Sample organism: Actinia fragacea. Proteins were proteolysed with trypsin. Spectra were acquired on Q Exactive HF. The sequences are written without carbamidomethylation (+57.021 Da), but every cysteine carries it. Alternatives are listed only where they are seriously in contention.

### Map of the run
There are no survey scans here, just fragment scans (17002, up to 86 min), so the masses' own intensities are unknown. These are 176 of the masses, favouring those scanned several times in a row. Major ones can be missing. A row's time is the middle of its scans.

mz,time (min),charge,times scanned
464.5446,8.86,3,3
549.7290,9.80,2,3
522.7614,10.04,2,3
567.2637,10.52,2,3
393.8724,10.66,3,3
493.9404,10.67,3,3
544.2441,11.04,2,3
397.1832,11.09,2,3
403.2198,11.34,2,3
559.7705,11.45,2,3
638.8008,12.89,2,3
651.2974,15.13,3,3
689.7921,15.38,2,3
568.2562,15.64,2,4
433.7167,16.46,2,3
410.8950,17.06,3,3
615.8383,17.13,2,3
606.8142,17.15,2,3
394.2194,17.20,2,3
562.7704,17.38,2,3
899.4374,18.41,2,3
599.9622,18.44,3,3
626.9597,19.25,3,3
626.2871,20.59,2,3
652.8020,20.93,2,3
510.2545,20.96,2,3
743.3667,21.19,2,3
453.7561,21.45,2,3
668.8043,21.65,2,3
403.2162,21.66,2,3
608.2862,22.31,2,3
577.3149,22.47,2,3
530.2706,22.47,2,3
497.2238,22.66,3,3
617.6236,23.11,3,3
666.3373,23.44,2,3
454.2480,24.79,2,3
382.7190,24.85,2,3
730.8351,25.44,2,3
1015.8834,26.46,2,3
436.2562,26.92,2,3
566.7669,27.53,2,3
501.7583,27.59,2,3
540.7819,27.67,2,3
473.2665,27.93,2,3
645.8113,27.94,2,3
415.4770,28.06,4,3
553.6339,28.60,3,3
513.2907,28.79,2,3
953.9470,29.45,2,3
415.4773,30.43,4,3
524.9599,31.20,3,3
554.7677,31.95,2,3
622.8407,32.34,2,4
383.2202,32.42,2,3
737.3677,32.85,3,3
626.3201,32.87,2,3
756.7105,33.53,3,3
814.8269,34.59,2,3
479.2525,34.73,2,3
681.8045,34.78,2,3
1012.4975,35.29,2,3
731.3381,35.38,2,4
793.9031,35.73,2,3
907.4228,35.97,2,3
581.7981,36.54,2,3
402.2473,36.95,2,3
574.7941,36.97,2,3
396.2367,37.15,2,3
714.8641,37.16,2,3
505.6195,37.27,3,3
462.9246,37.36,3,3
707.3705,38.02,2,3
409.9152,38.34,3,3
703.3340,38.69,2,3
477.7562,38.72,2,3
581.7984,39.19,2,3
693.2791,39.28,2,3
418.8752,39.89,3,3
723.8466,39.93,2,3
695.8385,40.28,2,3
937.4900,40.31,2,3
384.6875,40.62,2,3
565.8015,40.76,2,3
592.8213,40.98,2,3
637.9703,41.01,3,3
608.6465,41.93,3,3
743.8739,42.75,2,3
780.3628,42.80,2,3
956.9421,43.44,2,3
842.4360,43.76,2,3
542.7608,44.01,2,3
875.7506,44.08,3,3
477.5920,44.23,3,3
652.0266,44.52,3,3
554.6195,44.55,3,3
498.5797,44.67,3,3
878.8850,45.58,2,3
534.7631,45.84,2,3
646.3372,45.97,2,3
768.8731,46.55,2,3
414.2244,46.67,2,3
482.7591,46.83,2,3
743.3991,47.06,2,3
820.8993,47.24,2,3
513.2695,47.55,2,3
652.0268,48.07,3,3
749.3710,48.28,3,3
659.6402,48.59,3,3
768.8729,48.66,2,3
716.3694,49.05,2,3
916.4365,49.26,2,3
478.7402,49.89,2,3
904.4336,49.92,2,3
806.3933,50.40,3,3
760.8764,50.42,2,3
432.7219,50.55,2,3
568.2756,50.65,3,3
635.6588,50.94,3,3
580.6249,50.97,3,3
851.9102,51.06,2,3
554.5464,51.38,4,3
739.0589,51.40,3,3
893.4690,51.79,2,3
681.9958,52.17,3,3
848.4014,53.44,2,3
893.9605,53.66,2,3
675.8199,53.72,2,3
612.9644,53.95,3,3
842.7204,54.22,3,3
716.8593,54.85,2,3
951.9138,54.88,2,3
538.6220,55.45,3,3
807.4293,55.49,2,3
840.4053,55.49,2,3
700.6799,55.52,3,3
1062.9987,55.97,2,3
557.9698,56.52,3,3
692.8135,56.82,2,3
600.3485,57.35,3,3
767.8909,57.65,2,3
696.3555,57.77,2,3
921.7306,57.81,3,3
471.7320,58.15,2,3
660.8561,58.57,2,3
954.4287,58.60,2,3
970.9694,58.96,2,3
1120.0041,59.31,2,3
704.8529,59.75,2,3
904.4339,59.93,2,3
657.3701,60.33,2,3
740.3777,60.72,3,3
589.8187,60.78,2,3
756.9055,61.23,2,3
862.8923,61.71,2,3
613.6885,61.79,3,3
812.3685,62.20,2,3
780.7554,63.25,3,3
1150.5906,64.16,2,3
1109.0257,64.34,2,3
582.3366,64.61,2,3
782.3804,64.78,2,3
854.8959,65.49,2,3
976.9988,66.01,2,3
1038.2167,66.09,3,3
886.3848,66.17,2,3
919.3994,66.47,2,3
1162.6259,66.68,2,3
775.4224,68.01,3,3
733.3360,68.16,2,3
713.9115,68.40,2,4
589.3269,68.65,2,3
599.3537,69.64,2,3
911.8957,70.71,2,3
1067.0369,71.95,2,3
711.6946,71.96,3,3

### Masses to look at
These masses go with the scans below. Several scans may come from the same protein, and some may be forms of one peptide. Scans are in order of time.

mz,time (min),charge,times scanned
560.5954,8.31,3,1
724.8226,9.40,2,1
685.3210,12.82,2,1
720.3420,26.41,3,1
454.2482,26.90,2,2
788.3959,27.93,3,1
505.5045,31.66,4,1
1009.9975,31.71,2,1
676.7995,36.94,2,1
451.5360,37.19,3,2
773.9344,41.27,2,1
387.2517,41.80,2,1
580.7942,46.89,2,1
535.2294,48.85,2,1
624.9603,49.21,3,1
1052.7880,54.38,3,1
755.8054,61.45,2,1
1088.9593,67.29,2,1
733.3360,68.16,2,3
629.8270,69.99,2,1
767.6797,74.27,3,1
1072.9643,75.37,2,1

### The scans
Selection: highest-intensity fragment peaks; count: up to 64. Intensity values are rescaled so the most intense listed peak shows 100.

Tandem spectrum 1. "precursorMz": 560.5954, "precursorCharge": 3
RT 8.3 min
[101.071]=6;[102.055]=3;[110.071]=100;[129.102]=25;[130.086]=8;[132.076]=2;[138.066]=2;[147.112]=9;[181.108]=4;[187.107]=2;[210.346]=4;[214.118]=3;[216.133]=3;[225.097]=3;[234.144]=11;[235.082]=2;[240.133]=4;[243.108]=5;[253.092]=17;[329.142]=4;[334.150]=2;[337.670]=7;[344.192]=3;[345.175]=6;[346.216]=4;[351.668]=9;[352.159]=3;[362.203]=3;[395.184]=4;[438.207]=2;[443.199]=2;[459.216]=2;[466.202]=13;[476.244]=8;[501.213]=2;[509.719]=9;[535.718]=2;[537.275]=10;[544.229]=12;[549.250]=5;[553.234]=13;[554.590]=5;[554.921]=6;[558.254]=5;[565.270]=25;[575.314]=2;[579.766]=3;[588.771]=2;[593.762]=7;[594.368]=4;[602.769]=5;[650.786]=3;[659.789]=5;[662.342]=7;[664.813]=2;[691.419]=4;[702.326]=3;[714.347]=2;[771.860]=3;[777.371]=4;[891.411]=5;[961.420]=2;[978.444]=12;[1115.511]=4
Call: HDVNVHSNDSVNQSK
Probability: 75%
Peak assignments: 110.071 (imm(H)), 129.102 (y1-H2O), 565.270 (b5), 253.092 (b2), 553.234 (b10++), 466.202 (b4), 978.444 (y9), 544.229 (b10-H2O++), 234.144 (y2), 537.275 (a5), 147.112 (y1), 509.719 (b9++), 351.668 (b6++), 476.244 (y4), 130.086 (y1-NH3), 662.342 (y6), 593.762 (b11-H2O++), 554.921 (precursor-NH3+++), 345.175 (y3-NH3), 101.071 (imm(Q)), 558.254 (y10++), 891.411 (y8), 243.108 (int NQ), 602.769 (b11++), 659.789 (b12++), 554.590 (precursor-H2O+++), 549.250 (y10-H2O++), 395.184 (b7++), 777.371 (y7), 329.142 (int DVN), 1115.511 (y10), 702.326 (b6), 352.159 (b3), 216.133 (y2-H2O), 344.192 (y3-H2O), 225.097 (a2), 771.860 (y14++), 650.786 (b12-H2O++), 214.118 (int VN), 362.203 (y3), 187.107 (int SV), 334.150 (b3-H2O), 664.813 (y12++), 438.207 (a4), 235.082 (b2-H2O), 714.347 (y13++), 459.216 (y4-NH3), 961.420 (y9-NH3), 575.314 (y5), 443.199 (b8-H2O++)

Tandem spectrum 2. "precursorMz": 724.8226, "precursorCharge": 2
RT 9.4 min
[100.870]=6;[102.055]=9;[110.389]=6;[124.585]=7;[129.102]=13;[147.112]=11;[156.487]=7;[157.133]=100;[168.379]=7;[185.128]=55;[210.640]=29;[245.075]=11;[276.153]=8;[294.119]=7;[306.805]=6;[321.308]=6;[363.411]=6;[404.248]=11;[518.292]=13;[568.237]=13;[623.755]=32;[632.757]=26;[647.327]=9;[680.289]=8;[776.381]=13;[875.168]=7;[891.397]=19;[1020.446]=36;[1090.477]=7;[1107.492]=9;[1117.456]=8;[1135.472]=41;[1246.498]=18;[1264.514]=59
Call: ALEDEDEENKEK
Probability: 99%
Peak assignments: 157.133 (a2), 1264.514 (y10), 185.128 (b2), 1135.472 (y9), 1020.446 (y8), 623.755 (y10-H2O++), 632.757 (y10++), 891.397 (y7), 1246.498 (y10-H2O), 568.237 (y9++), 776.381 (y6), 518.292 (y4), 129.102 (y1-H2O), 147.112 (y1), 245.075 (int ED), 404.248 (y3), 102.055 (imm(E)), 647.327 (y5), 276.153 (y2), 680.289 (y11-H2O++), 1117.456 (y9-H2O)

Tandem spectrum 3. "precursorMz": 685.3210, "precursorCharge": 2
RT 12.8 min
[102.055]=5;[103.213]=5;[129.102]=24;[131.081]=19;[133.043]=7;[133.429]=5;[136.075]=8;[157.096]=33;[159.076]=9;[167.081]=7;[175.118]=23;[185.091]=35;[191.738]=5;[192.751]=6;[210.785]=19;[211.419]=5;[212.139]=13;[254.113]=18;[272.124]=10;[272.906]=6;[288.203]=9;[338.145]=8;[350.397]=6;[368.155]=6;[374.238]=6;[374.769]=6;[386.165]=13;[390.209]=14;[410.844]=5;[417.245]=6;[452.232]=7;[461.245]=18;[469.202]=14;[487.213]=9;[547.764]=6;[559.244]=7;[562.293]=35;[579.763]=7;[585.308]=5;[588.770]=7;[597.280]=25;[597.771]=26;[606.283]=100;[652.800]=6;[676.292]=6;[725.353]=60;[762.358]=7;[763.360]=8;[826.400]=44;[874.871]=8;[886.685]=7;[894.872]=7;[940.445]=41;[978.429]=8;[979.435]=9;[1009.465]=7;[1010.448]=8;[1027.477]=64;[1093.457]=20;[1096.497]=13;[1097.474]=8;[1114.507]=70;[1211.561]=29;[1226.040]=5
Call: SAPSSNTYTASQR
Probability: 99%
Peak assignments: 606.283 (y11++), 1114.507 (y10), 1027.477 (y9), 725.353 (y6), 826.400 (y7), 940.445 (y8), 185.091 (int PS), 562.293 (y5), 157.096 (int PS-CO), 1211.561 (y11), 597.771 (y11-NH3++), 597.280 (y11-H2O++), 175.118 (y1), 131.081 (a2), 461.245 (y4), 254.113 (int PSS-H2O), 390.209 (y3), 1096.497 (y10-H2O), 386.165 (int PSSN), 272.124 (int PSS), 487.213 (int PSSNT), 159.076 (b2), 1097.474 (y10-NH3), 136.075 (imm(Y)), 1010.448 (y9-NH3), 1009.465 (y9-H2O), 167.081 (int PS-H2O)

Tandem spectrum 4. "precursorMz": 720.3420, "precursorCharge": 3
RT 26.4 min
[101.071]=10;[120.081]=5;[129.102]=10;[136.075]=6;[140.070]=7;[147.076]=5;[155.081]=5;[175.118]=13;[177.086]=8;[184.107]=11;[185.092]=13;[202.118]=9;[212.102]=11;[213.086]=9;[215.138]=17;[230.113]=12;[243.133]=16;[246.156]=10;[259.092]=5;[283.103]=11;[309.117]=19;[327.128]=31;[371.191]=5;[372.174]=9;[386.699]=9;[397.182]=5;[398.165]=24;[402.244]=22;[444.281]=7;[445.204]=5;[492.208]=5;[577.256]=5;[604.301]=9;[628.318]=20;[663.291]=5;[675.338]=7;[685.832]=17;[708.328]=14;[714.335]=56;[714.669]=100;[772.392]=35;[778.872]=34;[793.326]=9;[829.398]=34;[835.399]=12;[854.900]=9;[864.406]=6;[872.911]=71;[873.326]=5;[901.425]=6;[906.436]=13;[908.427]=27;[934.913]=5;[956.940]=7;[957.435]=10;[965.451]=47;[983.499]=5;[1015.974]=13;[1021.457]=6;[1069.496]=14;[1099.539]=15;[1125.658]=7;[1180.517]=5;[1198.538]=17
Call: QTNASTWDRPTEPASDQVR
Probability: 99%
Peak assignments: 714.669 (precursor-NH3+++), 872.911 (y15++), 714.335 (precursor-H2O+++), 965.451 (y17++), 772.392 (y7), 778.872 (y13++), 829.398 (y14++), 327.128 (b3-NH3), 908.427 (y16++), 398.165 (b4-NH3), 402.244 (y3), 628.318 (y11++), 685.832 (y12++), 1099.539 (y10), 175.118 (y1), 1015.974 (y18++), 230.113 (b2), 212.102 (b2-H2O), 101.071 (a1), 957.435 (y17-NH3++ isotope), 604.301 (y5), 202.118 (a2), 213.086 (b2-NH3), 386.699 (y7++), 675.338 (y6), 956.940 (y17-NH3++), 901.425 (y8), 864.406 (y15-NH3++), 397.182 (b4-H2O)

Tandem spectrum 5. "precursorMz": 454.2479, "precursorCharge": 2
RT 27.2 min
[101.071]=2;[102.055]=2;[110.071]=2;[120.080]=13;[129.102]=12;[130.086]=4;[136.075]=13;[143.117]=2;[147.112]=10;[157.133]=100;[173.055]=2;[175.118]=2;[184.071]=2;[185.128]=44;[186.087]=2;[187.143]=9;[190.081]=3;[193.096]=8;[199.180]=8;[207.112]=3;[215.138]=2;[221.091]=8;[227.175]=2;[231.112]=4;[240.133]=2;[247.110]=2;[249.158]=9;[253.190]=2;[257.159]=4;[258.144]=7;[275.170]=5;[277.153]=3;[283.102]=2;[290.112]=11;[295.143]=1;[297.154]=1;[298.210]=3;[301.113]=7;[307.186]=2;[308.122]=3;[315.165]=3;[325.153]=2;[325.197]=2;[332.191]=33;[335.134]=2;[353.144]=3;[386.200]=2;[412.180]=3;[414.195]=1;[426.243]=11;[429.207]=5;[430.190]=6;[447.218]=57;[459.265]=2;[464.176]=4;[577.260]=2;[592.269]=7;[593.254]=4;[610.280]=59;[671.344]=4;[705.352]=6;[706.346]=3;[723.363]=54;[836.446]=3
Call: ALLYDGQK
Probability: 99%
Peak assignments: 157.133 (a2), 610.280 (y5), 447.218 (y4), 723.363 (y6), 185.128 (b2), 332.191 (y3), 136.075 (imm(Y)), 129.102 (y1-H2O), 147.112 (y1), 249.158 (int LY-CO), 199.180 (int LL-CO), 301.113 (int DGQ), 258.144 (y2-NH3), 592.269 (y5-H2O), 705.352 (y6-H2O), 430.190 (y4-NH3), 429.207 (y4-H2O), 275.170 (y2), 257.159 (y2-H2O), 593.254 (y5-NH3), 464.176 (int YDGQ), 130.086 (y1-NH3), 298.210 (b3), 836.446 (y7), 315.165 (y3-NH3), 277.153 (int LY), 101.071 (imm(Q)), 186.087 (int GQ), 227.175 (int LL), 173.055 (int DG)

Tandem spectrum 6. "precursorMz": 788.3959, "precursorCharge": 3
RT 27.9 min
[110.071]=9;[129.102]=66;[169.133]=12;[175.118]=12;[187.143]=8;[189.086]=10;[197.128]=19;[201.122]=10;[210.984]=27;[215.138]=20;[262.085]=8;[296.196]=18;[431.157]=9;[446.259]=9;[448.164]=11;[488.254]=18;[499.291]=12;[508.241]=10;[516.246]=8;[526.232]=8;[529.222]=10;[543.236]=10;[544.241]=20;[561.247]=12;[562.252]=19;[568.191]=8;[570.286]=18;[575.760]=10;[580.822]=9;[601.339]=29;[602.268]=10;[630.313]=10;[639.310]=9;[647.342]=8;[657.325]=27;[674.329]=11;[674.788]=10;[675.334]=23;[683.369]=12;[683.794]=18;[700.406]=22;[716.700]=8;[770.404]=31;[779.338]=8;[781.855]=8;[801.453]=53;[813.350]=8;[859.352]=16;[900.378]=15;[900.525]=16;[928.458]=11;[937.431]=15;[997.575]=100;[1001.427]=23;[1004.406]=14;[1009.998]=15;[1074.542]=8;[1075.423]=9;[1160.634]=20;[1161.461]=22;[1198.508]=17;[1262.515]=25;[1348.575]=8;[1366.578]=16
Call: SEKYDEAHDKYPVTVLANQR
Probability: 99%
Peak assignments: 997.575 (y9), 801.453 (y7), 601.339 (y5), 700.406 (y6), 1160.634 (y10), 197.128 (int PV), 683.794 (b11++), 488.254 (y4), 1366.578 (b11), 900.525 (y8), 1009.998 (y17++), 169.133 (int PV-CO), 175.118 (y1), 499.291 (y9++), 928.458 (y16++), 201.122 (int VT), 602.268 (b10++), 189.086 (a2), 674.788 (b11-H2O++), 508.241 (b4), 1075.423 (b9), 110.071 (imm(H)), 580.822 (y10++), 1348.575 (b11-H2O), 781.855 (b13++)

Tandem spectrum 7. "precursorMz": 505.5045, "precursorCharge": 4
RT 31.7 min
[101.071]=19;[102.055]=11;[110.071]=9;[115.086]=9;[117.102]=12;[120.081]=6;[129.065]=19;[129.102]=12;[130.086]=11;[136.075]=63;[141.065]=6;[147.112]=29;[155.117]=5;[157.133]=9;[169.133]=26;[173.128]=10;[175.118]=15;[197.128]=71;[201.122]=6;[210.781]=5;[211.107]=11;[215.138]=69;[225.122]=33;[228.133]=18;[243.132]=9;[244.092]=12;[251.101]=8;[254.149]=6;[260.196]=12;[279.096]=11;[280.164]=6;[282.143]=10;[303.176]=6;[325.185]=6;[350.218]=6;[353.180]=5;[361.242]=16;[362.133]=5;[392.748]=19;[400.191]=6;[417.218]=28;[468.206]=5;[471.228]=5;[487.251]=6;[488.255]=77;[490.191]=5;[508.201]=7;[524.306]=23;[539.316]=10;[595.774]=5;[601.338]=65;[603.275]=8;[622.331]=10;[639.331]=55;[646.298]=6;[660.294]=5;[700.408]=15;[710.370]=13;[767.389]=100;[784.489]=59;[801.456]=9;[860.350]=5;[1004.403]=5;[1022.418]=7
Relative to scan 6, this peptide measures about 344.18 Da lighter. Shared peaks include scan 6's y1, y4, y5, y6 and y7. Shifted by that mass: that scan's b11 to 1022.418 (b8 here).
Call: YDEAHDKYPVTVLANQR
Probability: 99%
Peak assignments: 488.255 (y4), 601.338 (y5), 136.075 (imm(Y)), 417.218 (y3), 101.071 (imm(Q)), 175.118 (y1), 700.408 (y6), 279.096 (b2), 102.055 (imm(E)), 110.071 (imm(H)), 801.456 (y7), 251.101 (a2), 1022.418 (b8), 400.191 (y3-NH3), 303.176 (y2), 660.294 (b11++), 471.228 (y4-NH3), 1004.403 (b8-H2O)

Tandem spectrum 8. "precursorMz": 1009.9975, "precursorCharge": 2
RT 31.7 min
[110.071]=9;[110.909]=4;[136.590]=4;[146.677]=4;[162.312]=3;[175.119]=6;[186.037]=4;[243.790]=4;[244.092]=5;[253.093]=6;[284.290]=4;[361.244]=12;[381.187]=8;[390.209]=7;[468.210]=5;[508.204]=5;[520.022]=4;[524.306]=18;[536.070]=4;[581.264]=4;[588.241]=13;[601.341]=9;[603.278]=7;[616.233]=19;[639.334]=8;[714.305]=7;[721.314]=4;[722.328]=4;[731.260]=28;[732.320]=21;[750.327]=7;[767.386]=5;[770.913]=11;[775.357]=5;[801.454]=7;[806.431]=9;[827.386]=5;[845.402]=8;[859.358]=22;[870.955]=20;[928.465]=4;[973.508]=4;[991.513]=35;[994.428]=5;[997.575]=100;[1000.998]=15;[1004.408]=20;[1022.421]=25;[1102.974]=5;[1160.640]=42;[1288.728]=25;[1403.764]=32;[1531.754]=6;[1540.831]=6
The same neutral mass as scan 7, in a different charge state and at about the same time. The peaks in common include that scan's b8, y1, y5 and y7.
Call: YDEAHDKYPVTVLANQR
Probability: 99%
Peak assignments: 997.575 (y9), 1160.640 (y10), 1403.764 (y12), 731.260 (b6), 1288.728 (y11), 1022.421 (b8), 859.358 (b7), 870.955 (y15++), 1004.408 (b8-H2O), 616.233 (b5), 1000.998 (precursor-H2O++), 588.241 (a5), 770.913 (y13++), 110.071 (imm(H)), 601.341 (y5), 806.431 (y14++), 381.187 (int HDK), 801.454 (y7), 1540.831 (y13), 175.119 (y1), 1531.754 (b13), 253.093 (int HD), 994.428 (a8), 928.465 (y16++)

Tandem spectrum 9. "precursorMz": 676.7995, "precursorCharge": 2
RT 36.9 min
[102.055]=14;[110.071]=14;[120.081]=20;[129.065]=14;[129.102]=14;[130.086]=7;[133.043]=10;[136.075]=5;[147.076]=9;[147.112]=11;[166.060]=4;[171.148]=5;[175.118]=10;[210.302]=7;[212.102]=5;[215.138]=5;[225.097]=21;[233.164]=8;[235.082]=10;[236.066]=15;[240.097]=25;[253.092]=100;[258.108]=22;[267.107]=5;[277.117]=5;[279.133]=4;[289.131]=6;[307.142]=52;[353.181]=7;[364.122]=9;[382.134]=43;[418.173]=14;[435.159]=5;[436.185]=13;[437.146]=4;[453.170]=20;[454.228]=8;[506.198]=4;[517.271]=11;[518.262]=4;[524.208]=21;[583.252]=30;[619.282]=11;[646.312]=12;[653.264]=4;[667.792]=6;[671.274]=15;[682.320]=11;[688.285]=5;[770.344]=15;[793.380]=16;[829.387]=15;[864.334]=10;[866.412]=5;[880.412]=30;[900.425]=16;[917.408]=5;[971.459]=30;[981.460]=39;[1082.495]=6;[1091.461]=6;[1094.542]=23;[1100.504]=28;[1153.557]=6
Call: DHEAAFVFECK
Probability: 99%
Peak assignments: 253.092 (b2), 307.142 (y2), 382.134 (b3), 583.252 (y4), 971.459 (y8), 1100.504 (y9), 225.097 (a2), 524.208 (b5), 120.081 (imm(F)), 453.170 (b4), 900.425 (y7), 770.344 (b7), 671.274 (b6), 829.387 (y6), 418.173 (y3-H2O), 129.102 (y1-H2O), 102.055 (imm(E)), 110.071 (imm(H)), 436.185 (y3), 682.320 (y5), 619.282 (y10++), 147.112 (y1), 235.082 (b2-H2O), 133.043 (imm(C(cam))), 364.122 (b3-H2O), 130.086 (y1-NH3), 667.792 (precursor-H2O++), 289.131 (y2-H2O), 1082.495 (y9-H2O), 267.107 (int HE), 277.117 (int FE), 435.159 (b4-H2O), 917.408 (b8), 653.264 (b6-H2O), 437.146 (int FEC), 506.198 (b5-H2O)

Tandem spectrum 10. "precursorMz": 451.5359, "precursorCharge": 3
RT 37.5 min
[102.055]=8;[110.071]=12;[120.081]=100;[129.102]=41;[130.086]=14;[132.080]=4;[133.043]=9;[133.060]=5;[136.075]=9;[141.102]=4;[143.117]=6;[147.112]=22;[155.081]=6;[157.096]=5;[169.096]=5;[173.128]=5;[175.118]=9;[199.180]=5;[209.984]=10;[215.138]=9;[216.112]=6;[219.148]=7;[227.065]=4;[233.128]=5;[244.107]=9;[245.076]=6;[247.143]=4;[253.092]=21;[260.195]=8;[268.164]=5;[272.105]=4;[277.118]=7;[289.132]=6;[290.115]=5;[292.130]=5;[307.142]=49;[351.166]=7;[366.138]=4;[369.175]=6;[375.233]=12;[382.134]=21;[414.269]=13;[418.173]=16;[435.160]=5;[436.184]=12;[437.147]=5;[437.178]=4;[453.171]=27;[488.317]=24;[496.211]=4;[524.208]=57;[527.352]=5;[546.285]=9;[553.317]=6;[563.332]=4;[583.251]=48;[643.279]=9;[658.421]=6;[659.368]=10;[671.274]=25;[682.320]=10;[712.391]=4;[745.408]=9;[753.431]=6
Same neutral mass as scan 9, in a different charge state. The peaks in common include scan 9's b4, b5, b6, y1, y2, y3, y4 and y5.
Call: DHEAAFVFECK
Probability: 99%
Peak assignments: 120.081 (imm(F)), 524.208 (b5), 307.142 (y2), 583.251 (y4), 129.102 (y1-H2O), 453.171 (b4), 671.274 (b6), 147.112 (y1), 253.092 (b2), 382.134 (b3), 418.173 (y3-H2O), 130.086 (y1-NH3), 436.184 (y3), 110.071 (imm(H)), 682.320 (y5), 643.279 (a6), 133.043 (imm(C(cam))), 102.055 (imm(E)), 277.118 (int FE), 219.148 (int FV-CO), 289.132 (y2-H2O), 437.147 (int FEC), 292.130 (y4++), 435.160 (b4-H2O), 290.115 (y2-NH3), 496.211 (a5), 247.143 (int FV)

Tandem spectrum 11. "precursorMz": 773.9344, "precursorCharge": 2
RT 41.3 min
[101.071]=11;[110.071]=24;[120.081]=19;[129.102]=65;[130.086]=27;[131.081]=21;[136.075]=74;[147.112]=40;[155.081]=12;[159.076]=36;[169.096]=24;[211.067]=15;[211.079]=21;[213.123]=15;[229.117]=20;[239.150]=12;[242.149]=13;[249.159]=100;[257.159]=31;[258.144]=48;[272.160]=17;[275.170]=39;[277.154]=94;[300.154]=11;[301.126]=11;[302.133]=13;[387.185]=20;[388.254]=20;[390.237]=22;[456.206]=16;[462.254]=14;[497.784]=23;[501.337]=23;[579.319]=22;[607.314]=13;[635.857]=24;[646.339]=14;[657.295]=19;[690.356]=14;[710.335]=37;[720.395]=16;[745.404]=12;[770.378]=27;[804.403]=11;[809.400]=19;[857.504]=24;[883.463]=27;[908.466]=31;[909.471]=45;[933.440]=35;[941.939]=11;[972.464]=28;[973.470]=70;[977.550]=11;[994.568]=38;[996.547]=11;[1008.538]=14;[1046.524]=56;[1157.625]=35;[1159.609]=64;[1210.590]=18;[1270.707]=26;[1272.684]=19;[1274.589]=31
Call: YIIYHNEILIQK
Probability: 99%
Peak assignments: 249.159 (a2), 277.154 (b2), 136.075 (imm(Y)), 129.102 (y1-H2O), 1159.609 (b9), 1046.524 (b8), 258.144 (y2-NH3), 147.112 (y1), 275.170 (y2), 994.568 (y8), 933.440 (b7), 1157.625 (y9), 257.159 (y2-H2O), 130.086 (y1-NH3), 1270.707 (y10), 110.071 (imm(H)), 635.857 (y10++), 857.504 (y7), 501.337 (y4), 497.784 (y8++), 390.237 (b3), 579.319 (y9++), 388.254 (y3), 1272.684 (b10), 690.356 (b5), 242.149 (int IQ), 301.126 (int YH), 804.403 (b6), 101.071 (imm(Q))

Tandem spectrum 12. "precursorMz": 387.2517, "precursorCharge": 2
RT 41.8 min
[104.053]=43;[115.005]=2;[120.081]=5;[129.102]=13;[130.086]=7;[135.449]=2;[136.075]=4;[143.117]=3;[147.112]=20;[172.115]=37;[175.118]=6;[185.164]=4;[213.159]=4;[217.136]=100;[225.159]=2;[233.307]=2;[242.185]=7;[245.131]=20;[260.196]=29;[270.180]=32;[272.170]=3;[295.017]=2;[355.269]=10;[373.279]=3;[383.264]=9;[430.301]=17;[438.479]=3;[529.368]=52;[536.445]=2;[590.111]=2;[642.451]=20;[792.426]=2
Call: MIVGILK
Probability: 99%
Peak assignments: 217.136 (a2), 529.368 (y5), 104.053 (imm(M)), 270.180 (int IVG), 260.196 (y2), 245.131 (b2), 642.451 (y6), 147.112 (y1), 430.301 (y4), 129.102 (y1-H2O), 355.269 (y3-H2O), 383.264 (int IVGI), 130.086 (y1-NH3), 242.185 (y2-H2O), 185.164 (int IV-CO), 213.159 (int IV), 373.279 (y3)

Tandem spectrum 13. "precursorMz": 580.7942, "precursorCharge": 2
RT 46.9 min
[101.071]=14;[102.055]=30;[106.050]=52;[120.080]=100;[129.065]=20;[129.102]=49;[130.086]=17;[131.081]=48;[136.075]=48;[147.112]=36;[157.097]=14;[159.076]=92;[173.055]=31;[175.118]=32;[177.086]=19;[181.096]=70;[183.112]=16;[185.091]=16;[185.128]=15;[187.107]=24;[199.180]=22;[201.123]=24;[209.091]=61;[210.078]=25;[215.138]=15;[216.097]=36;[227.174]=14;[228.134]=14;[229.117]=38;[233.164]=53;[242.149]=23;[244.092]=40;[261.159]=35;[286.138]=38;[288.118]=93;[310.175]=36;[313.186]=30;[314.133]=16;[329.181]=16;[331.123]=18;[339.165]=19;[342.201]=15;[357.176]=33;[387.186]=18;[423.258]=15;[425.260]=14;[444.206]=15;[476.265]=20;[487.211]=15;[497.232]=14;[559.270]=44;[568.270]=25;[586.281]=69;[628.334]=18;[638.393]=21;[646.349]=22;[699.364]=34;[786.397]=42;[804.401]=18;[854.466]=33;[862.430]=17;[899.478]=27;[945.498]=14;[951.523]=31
Call: SAEVAGAIIDGAS
Probability: 99%
Peak assignments: 288.118 (b3), 159.076 (b2), 586.281 (b7), 106.050 (y1), 131.081 (a2), 244.092 (int DGA), 286.138 (int IDG), 216.097 (y3-H2O), 699.364 (b8), 357.176 (int EVAG), 102.055 (imm(E)), 313.186 (int AGAI), 568.270 (b7-H2O), 242.149 (int GAI), 177.086 (y2), 331.123 (y4-H2O), 628.334 (y7-H2O), 387.186 (b4), 444.206 (y5-H2O), 342.201 (int IID), 228.134 (int VAG), 497.232 (b6-H2O)

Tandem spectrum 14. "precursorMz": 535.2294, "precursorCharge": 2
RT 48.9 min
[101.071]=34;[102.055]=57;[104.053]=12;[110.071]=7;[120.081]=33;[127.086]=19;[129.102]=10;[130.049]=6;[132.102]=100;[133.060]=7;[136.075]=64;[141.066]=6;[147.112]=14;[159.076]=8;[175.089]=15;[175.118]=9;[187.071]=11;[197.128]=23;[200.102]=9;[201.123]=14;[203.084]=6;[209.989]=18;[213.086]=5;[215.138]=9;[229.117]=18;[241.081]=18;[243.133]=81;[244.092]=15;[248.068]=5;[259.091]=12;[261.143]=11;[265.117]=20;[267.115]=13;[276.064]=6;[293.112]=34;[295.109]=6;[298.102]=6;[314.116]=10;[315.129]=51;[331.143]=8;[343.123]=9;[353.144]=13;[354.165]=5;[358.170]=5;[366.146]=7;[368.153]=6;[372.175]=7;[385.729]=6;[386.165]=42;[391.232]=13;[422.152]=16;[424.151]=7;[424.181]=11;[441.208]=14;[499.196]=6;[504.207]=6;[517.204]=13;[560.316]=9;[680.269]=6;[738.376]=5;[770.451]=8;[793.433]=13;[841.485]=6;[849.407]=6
Call: ADQAMYEEL
Probability: 99%
Peak assignments: 132.102 (y1), 243.133 (y2-H2O), 136.075 (imm(Y)), 102.055 (imm(E)), 315.129 (b3), 386.165 (b4), 101.071 (imm(Q)), 293.112 (int YE), 265.117 (int YE-CO), 241.081 (int EE-H2O), 422.152 (int YEE), 244.092 (int DQ), 175.089 (int AM-CO), 517.204 (b5), 267.115 (int MY-CO), 104.053 (imm(M)), 259.091 (int EE), 187.071 (b2), 261.143 (y2), 200.102 (int QA), 331.143 (int QAM), 159.076 (a2), 366.146 (int AMY), 424.151 (int MYE), 372.175 (y3-H2O), 680.269 (b6), 499.196 (b5-H2O), 203.084 (int AM), 298.102 (b3-NH3), 295.109 (int MY), 368.153 (b4-H2O), 358.170 (a4)

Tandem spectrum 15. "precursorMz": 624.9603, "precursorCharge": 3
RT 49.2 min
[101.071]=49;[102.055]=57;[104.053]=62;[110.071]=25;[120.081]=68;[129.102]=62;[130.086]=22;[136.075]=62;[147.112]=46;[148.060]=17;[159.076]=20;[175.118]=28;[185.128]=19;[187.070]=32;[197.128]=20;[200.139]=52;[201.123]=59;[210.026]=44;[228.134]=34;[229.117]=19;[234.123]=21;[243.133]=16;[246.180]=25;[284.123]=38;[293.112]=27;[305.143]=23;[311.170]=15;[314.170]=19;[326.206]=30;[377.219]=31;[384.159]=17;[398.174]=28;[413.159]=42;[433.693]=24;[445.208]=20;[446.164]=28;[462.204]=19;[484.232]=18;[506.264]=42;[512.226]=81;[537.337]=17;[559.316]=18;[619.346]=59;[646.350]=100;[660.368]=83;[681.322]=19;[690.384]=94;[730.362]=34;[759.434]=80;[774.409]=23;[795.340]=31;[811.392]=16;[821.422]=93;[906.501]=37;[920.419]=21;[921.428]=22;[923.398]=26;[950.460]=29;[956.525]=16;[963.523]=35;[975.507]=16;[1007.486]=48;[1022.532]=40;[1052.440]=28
Call: AGHM[Oxidation]VPADAGEMALEMVK
Probability: 99%
Peak assignments: 690.384 (y6), 821.422 (y7), 512.226 (b5), 104.053 (imm(M)), 129.102 (y1-H2O), 619.346 (y5), 102.055 (imm(E)), 101.071 (a2), 1007.486 (y9), 147.112 (y1), 413.159 (b4), 506.264 (y4), 284.123 (int PAD), 187.070 (int AD), 377.219 (y3), 795.340 (b8), 950.460 (y8), 398.174 (b8++), 1052.440 (b11), 923.398 (b10), 110.071 (imm(H)), 246.180 (y2), 433.693 (b9++), 305.143 (b6++), 130.086 (y1-NH3), 445.208 (int EMAL), 159.076 (int AD-CO), 197.128 (int VP), 314.170 (int ALE), 462.204 (b10++), 681.322 (y13++), 185.128 (int AL), 484.232 (a5), 243.133 (int LE)
Probable second peptide in the scan: DGNGFISAAELR (2+, m/z 625.31): 175.118 (y1), 559.316 (y5), 646.350 (y6), 759.434 (y7), 906.501 (y8), 963.523 (y9)

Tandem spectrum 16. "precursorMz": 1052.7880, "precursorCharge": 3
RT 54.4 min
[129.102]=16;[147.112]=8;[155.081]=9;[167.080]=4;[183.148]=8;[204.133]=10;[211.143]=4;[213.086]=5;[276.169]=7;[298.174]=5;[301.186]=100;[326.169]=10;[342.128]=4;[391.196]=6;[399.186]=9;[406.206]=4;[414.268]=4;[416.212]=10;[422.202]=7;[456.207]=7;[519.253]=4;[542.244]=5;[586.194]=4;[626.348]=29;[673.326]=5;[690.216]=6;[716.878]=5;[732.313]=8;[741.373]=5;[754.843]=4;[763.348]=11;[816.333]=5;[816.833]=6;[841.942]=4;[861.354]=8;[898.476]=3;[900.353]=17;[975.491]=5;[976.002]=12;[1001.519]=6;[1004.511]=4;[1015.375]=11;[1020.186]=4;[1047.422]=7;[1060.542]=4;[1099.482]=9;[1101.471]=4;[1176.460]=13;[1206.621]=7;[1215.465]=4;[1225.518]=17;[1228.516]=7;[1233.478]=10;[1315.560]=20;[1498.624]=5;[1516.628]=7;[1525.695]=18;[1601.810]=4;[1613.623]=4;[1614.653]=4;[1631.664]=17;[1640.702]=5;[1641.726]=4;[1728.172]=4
Call: FKDPDEEGEEGPSVDPLSEDENDPLDPGK
Probability: 90%
Peak assignments: 301.186 (y3), 626.348 (y6), 1315.560 (y12), 1525.695 (y14), 1631.664 (b15), 129.102 (y1-H2O), 1176.460 (b10), 763.348 (y14++), 326.169 (int DPL), 204.133 (y2), 416.212 (y4), 1233.478 (b11), 155.081 (int GP), 399.186 (y4-NH3), 1099.482 (y10), 147.112 (y1), 861.354 (b7), 732.313 (b6), 183.148 (int PL-CO), 1047.422 (b9), 1516.628 (b14), 456.207 (int KDPD), 276.169 (b2), 1228.516 (y11), 391.196 (b3), 816.833 (b15++ isotope), 213.086 (int DP), 1640.702 (y15), 741.373 (y7), 542.244 (int PLSED), 816.333 (b15++), 1498.624 (b14-H2O), 298.174 (int PLS), 342.128 (int PDE), 754.843 (y14-NH3++), 211.143 (int PL), 1614.653 (b15-NH3), 1215.465 (b11-H2O)

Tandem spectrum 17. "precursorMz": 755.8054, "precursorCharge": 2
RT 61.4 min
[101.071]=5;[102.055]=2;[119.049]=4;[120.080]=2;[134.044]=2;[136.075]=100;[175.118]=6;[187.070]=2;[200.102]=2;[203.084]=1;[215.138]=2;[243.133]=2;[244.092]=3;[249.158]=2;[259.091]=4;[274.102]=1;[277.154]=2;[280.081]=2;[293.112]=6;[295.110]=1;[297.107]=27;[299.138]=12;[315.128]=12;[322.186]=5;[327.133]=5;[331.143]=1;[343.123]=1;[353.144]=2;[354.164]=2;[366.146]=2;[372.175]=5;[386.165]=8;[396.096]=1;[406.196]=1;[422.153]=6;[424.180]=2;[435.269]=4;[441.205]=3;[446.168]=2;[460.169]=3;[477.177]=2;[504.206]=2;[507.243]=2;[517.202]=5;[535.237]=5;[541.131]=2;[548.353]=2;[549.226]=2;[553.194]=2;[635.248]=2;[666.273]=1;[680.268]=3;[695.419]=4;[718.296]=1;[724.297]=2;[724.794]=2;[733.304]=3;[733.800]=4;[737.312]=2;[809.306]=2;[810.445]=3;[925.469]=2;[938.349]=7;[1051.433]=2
Compared with scan 14, this peptide measures about 441.15 Da heavier. Shared peaks include scan 14's b2, b3, b4, b5 and b6.
Call: ADQAMYEELYYD
Probability: 99%
Peak assignments: 136.075 (imm(Y)), 297.107 (y2), 299.138 (int YY-CO), 315.128 (b3), 386.165 (b4), 938.349 (b8), 422.153 (int YEE), 293.112 (int YE), 101.071 (imm(Q)), 327.133 (int YY), 372.175 (int EEL), 535.237 (int YEEL), 517.202 (b5), 259.091 (int EE), 680.268 (b6), 244.092 (int DQ), 460.169 (y3), 1051.433 (b9), 249.158 (int LY-CO), 243.133 (int EL), 187.070 (b2), 809.306 (b7), 446.168 (int DQAM), 277.154 (int LY), 366.146 (int AMY), 200.102 (int QA), 215.138 (int EL-CO), 354.164 (int EEL-H2O), 102.055 (imm(E)), 134.044 (y1), 553.194 (int MYEE), 406.196 (int ELY), 331.143 (int QAM), 295.110 (int MY), 203.084 (int AM)

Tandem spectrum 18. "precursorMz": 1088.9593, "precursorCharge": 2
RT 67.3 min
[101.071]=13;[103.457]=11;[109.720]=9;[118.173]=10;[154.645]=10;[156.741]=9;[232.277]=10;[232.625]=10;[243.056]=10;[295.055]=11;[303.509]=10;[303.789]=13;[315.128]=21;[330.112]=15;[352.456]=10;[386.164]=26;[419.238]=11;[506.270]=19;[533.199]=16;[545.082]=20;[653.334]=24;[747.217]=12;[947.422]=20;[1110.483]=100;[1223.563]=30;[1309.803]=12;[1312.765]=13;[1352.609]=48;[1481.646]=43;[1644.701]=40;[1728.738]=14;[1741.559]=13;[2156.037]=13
Call: no reliable match

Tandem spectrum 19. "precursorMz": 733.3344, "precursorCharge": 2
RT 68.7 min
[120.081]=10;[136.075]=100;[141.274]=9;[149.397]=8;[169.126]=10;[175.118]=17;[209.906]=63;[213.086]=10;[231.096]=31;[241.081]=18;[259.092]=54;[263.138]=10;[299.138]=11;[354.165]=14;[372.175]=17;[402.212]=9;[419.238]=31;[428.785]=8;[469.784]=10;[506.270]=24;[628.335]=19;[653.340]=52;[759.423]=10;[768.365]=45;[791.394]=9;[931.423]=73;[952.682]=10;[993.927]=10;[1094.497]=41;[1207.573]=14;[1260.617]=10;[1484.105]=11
Call: EELYYDFSPFR
Probability: 99%
Peak assignments: 136.075 (imm(Y)), 931.423 (y7), 259.092 (b2), 653.340 (y5), 768.365 (y6), 1094.497 (y8), 419.238 (y3), 231.096 (a2), 506.270 (y4), 241.081 (b2-H2O), 372.175 (b3), 175.118 (y1), 1207.573 (y9), 354.165 (b3-H2O), 120.081 (imm(F)), 402.212 (y3-NH3)

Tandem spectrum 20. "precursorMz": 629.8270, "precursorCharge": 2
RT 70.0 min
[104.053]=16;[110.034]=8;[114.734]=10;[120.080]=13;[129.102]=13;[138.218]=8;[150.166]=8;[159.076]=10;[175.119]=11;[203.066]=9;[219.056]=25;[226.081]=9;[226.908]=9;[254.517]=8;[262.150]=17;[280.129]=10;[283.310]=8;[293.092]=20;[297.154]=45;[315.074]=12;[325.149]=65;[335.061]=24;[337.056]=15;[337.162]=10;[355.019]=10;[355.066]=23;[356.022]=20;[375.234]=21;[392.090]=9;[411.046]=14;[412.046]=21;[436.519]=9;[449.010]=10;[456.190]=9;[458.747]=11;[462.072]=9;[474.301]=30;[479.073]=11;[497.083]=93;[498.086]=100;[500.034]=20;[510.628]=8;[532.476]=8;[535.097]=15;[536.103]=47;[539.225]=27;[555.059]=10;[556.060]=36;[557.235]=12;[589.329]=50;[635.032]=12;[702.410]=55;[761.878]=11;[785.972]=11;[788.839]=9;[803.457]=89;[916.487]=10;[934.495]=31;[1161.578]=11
Call: [Gln->pyro-Glu]-QNVMTIDVLSR
Probability: 99%
Peak assignments: 803.457 (y7), 325.149 (b3), 702.410 (y6), 589.329 (y5), 297.154 (a3), 934.495 (y8), 474.301 (y4), 539.225 (b5-H2O), 375.234 (y3), 262.150 (y2), 104.053 (imm(M)), 557.235 (b5), 175.119 (y1), 458.747 (y8-H2O++), 916.487 (y8-H2O), 226.081 (b2), 456.190 (b4)

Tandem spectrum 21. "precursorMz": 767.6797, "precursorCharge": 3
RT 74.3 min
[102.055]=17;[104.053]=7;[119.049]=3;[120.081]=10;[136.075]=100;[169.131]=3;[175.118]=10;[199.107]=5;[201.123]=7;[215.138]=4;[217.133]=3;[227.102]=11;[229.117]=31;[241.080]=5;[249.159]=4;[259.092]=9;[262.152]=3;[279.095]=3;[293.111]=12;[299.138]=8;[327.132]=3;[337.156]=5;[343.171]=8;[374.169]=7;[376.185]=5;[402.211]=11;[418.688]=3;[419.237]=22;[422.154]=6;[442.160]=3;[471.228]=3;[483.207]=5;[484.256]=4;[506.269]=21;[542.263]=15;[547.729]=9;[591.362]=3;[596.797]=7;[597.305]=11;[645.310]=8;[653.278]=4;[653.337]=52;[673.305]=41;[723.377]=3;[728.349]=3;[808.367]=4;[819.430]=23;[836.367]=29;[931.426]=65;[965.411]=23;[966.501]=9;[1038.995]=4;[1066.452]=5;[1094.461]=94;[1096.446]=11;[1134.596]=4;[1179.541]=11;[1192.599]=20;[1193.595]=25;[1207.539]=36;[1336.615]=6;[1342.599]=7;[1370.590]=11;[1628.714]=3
Against scan 19, this peptide measures about 835.36 Da heavier. Shared peaks include scan 19's y1, y3, y4, y5 and y7. Moved by the same mass: that scan's b2 to 1094.461 (b9 here), b3 to 1207.539 (b10 here).
Call: RADQAMYEELYYDFSPFR
Probability: 99%
Peak assignments: 136.075 (imm(Y)), 1094.461 (b9), 931.426 (y7), 653.337 (y5), 673.305 (b6), 1207.539 (b10), 836.367 (b7), 965.411 (b8), 419.237 (y3), 506.269 (y4), 102.055 (imm(E)), 542.263 (b5), 293.111 (int YE), 1370.590 (b11), 1179.541 (a10), 402.211 (y3-NH3), 175.118 (y1), 120.081 (imm(F)), 547.729 (b9++), 259.092 (int EE), 645.310 (a6), 343.171 (b3), 299.138 (int YY-CO), 104.053 (imm(M)), 1342.599 (a11), 1336.615 (y10), 422.154 (int YEE), 483.207 (b8++), 1066.452 (a9), 337.156 (b6++), 241.080 (int EE-H2O), 808.367 (a7), 327.132 (int YY), 1628.714 (y12), 418.688 (b7++), 442.160 (int YYD), 279.095 (int YD), 471.228 (b4)

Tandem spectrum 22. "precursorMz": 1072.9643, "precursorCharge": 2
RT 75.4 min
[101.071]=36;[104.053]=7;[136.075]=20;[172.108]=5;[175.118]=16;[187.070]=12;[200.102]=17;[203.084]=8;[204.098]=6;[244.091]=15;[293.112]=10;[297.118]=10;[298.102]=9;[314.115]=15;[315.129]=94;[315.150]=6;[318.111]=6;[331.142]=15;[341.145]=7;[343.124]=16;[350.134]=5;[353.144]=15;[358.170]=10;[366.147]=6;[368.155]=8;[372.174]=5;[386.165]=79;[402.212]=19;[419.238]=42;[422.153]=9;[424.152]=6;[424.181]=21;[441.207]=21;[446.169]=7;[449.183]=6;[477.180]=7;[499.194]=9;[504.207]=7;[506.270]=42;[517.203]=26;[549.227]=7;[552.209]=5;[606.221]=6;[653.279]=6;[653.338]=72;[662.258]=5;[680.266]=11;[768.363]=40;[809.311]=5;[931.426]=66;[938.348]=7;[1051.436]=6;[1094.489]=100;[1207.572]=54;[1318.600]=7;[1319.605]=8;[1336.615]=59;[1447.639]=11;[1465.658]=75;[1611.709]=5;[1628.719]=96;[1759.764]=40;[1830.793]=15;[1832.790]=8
Against scan 21, this peptide measures about 156.10 Da lighter. Recurring here: that scan's y1, y3, y4, y5, y7, y10 and y12. Shifted by that mass: that scan's b3 to 187.070 (b2 here), b4 to 315.129 (b3 here), b5 to 386.165 (b4 here), b6 to 517.203 (b5 here), b7 to 680.266 (b6 here).
Call: ADQAMYEELYYDFSPFR
Probability: 99%
Peak assignments: 1094.489 (y8), 1628.719 (y12), 315.129 (b3), 386.165 (b4), 1465.658 (y11), 653.338 (y5), 931.426 (y7), 1336.615 (y10), 1207.572 (y9), 419.238 (y3), 506.270 (y4), 768.363 (y6), 1759.764 (y13), 101.071 (imm(Q)), 517.203 (b5), 136.075 (imm(Y)), 402.212 (y3-NH3), 200.102 (int QA), 175.118 (y1), 331.142 (int QAM), 1830.793 (y14), 244.091 (int DQ), 187.070 (b2), 680.266 (b6), 1447.639 (y11-H2O), 358.170 (a4), 297.118 (b3-H2O), 293.112 (int YE), 499.194 (b5-H2O), 298.102 (b3-NH3), 422.153 (int YEE), 368.155 (b4-H2O), 203.084 (int AM), 1319.605 (y10-H2O isotope), 446.169 (int DQAM), 104.053 (imm(M)), 1318.600 (y10-H2O), 938.348 (b8), 1051.436 (b9), 424.152 (int MYE), 366.147 (int AMY), 350.134 (int DFS), 809.311 (b7), 662.258 (b6-H2O), 172.108 (int QA-CO), 372.174 (int EEL)

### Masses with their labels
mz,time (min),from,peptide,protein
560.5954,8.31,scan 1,HDVNVHSNDSVNQSK (uncertain),-
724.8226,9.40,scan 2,ALEDEDEENKEK,Protein phosphatase inhibitor 2-like (A0A6P8I0D8)
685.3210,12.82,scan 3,SAPSSNTYTASQR,Uncharacterized protein LOC116303434 isoform X1 (A0A6P8IP60)
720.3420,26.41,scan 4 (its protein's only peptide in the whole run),QTNASTWDRPTEPASDQVR,Peptidyl-prolyl cis-trans isomerase (A0A6P8IUJ7) (rests on one peptide)
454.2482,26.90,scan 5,ALLYDGQK,DELTA-actitoxin-Afr1c (A0A515MEN7)
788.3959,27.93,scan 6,SEKYDEAHDKYPVTVLANQR,ZP domain-containing protein-like isoform X1 (A0A6P8IIX6)
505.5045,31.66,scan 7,YDEAHDKYPVTVLANQR,ZP domain-containing protein-like isoform X1 (A0A6P8IIX6)
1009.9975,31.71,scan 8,YDEAHDKYPVTVLANQR,ZP domain-containing protein-like isoform X1 (A0A6P8IIX6)
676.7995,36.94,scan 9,DHEAAFVFECK,ZP domain-containing protein-like isoform X1 (A0A6P8IIX6)
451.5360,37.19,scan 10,DHEAAFVFECK,ZP domain-containing protein-like isoform X1 (A0A6P8IIX6)
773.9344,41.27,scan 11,YIIYHNEILIQK,ZP domain-containing protein-like isoform X1 (A0A6P8IIX6)
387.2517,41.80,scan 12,MIVGILK,U6 snRNA-associated Sm-like protein LSm8 (A0A6P8IX94)
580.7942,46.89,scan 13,SAEVAGAIIDGAS,DELTA-actitoxin-Afr1c (A0A515MEN7)
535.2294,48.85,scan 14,ADQAMYEEL,DELTA-actitoxin-Afr1c (A0A515MEN7)
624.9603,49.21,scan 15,AGHM[Oxidation]VPADAGEMALEMVK,Retinoid-inducible serine carboxypeptidase (A0A6P8I3Y2)
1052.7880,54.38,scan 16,FKDPDEEGEEGPSVDPLSEDENDPLDPGK,Protein phosphatase inhibitor 2-like (A0A6P8I0D8)
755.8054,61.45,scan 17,ADQAMYEELYYD,DELTA-actitoxin-Afr1c (A0A515MEN7)
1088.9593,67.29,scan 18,unknown,-
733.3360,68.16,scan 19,EELYYDFSPFR,DELTA-actitoxin-Afr1c (A0A515MEN7)
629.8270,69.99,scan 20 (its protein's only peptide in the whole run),[Gln->pyro-Glu]-QNVMTIDVLSR,Uncharacterized protein LOC116286868 (A0A6P8H988) (rests on one peptide)
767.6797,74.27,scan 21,RADQAMYEELYYDFSPFR,DELTA-actitoxin-Afr1c (A0A515MEN7)
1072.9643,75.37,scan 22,ADQAMYEELYYDFSPFR,DELTA-actitoxin-Afr1c (A0A515MEN7)

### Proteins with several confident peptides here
- Scans 2 and 16: 2 peptides of Protein phosphatase inhibitor 2-like (LOC116294811, A0A6P8I0D8, Actinia tenebrosa). These scans cover residues 71-99 and 168-179 of its 187 residues.
- Scans 5, 13, 14, 17, 19, 21 and 22: 7 peptides of DELTA-actitoxin-Afr1c (A0A515MEN7, Actinia fragacea). These scans cover residues 1-13, 70-77 and 127-144 of its 179 residues.
- Scans 6, 7, 8, 9, 10 and 11: 4 peptides of ZP domain-containing protein-like isoform X1 (LOC116301747, A0A6P8IIX6, Actinia tenebrosa). These scans cover residues 390-401, 415-425 and 463-482 of its 666 residues.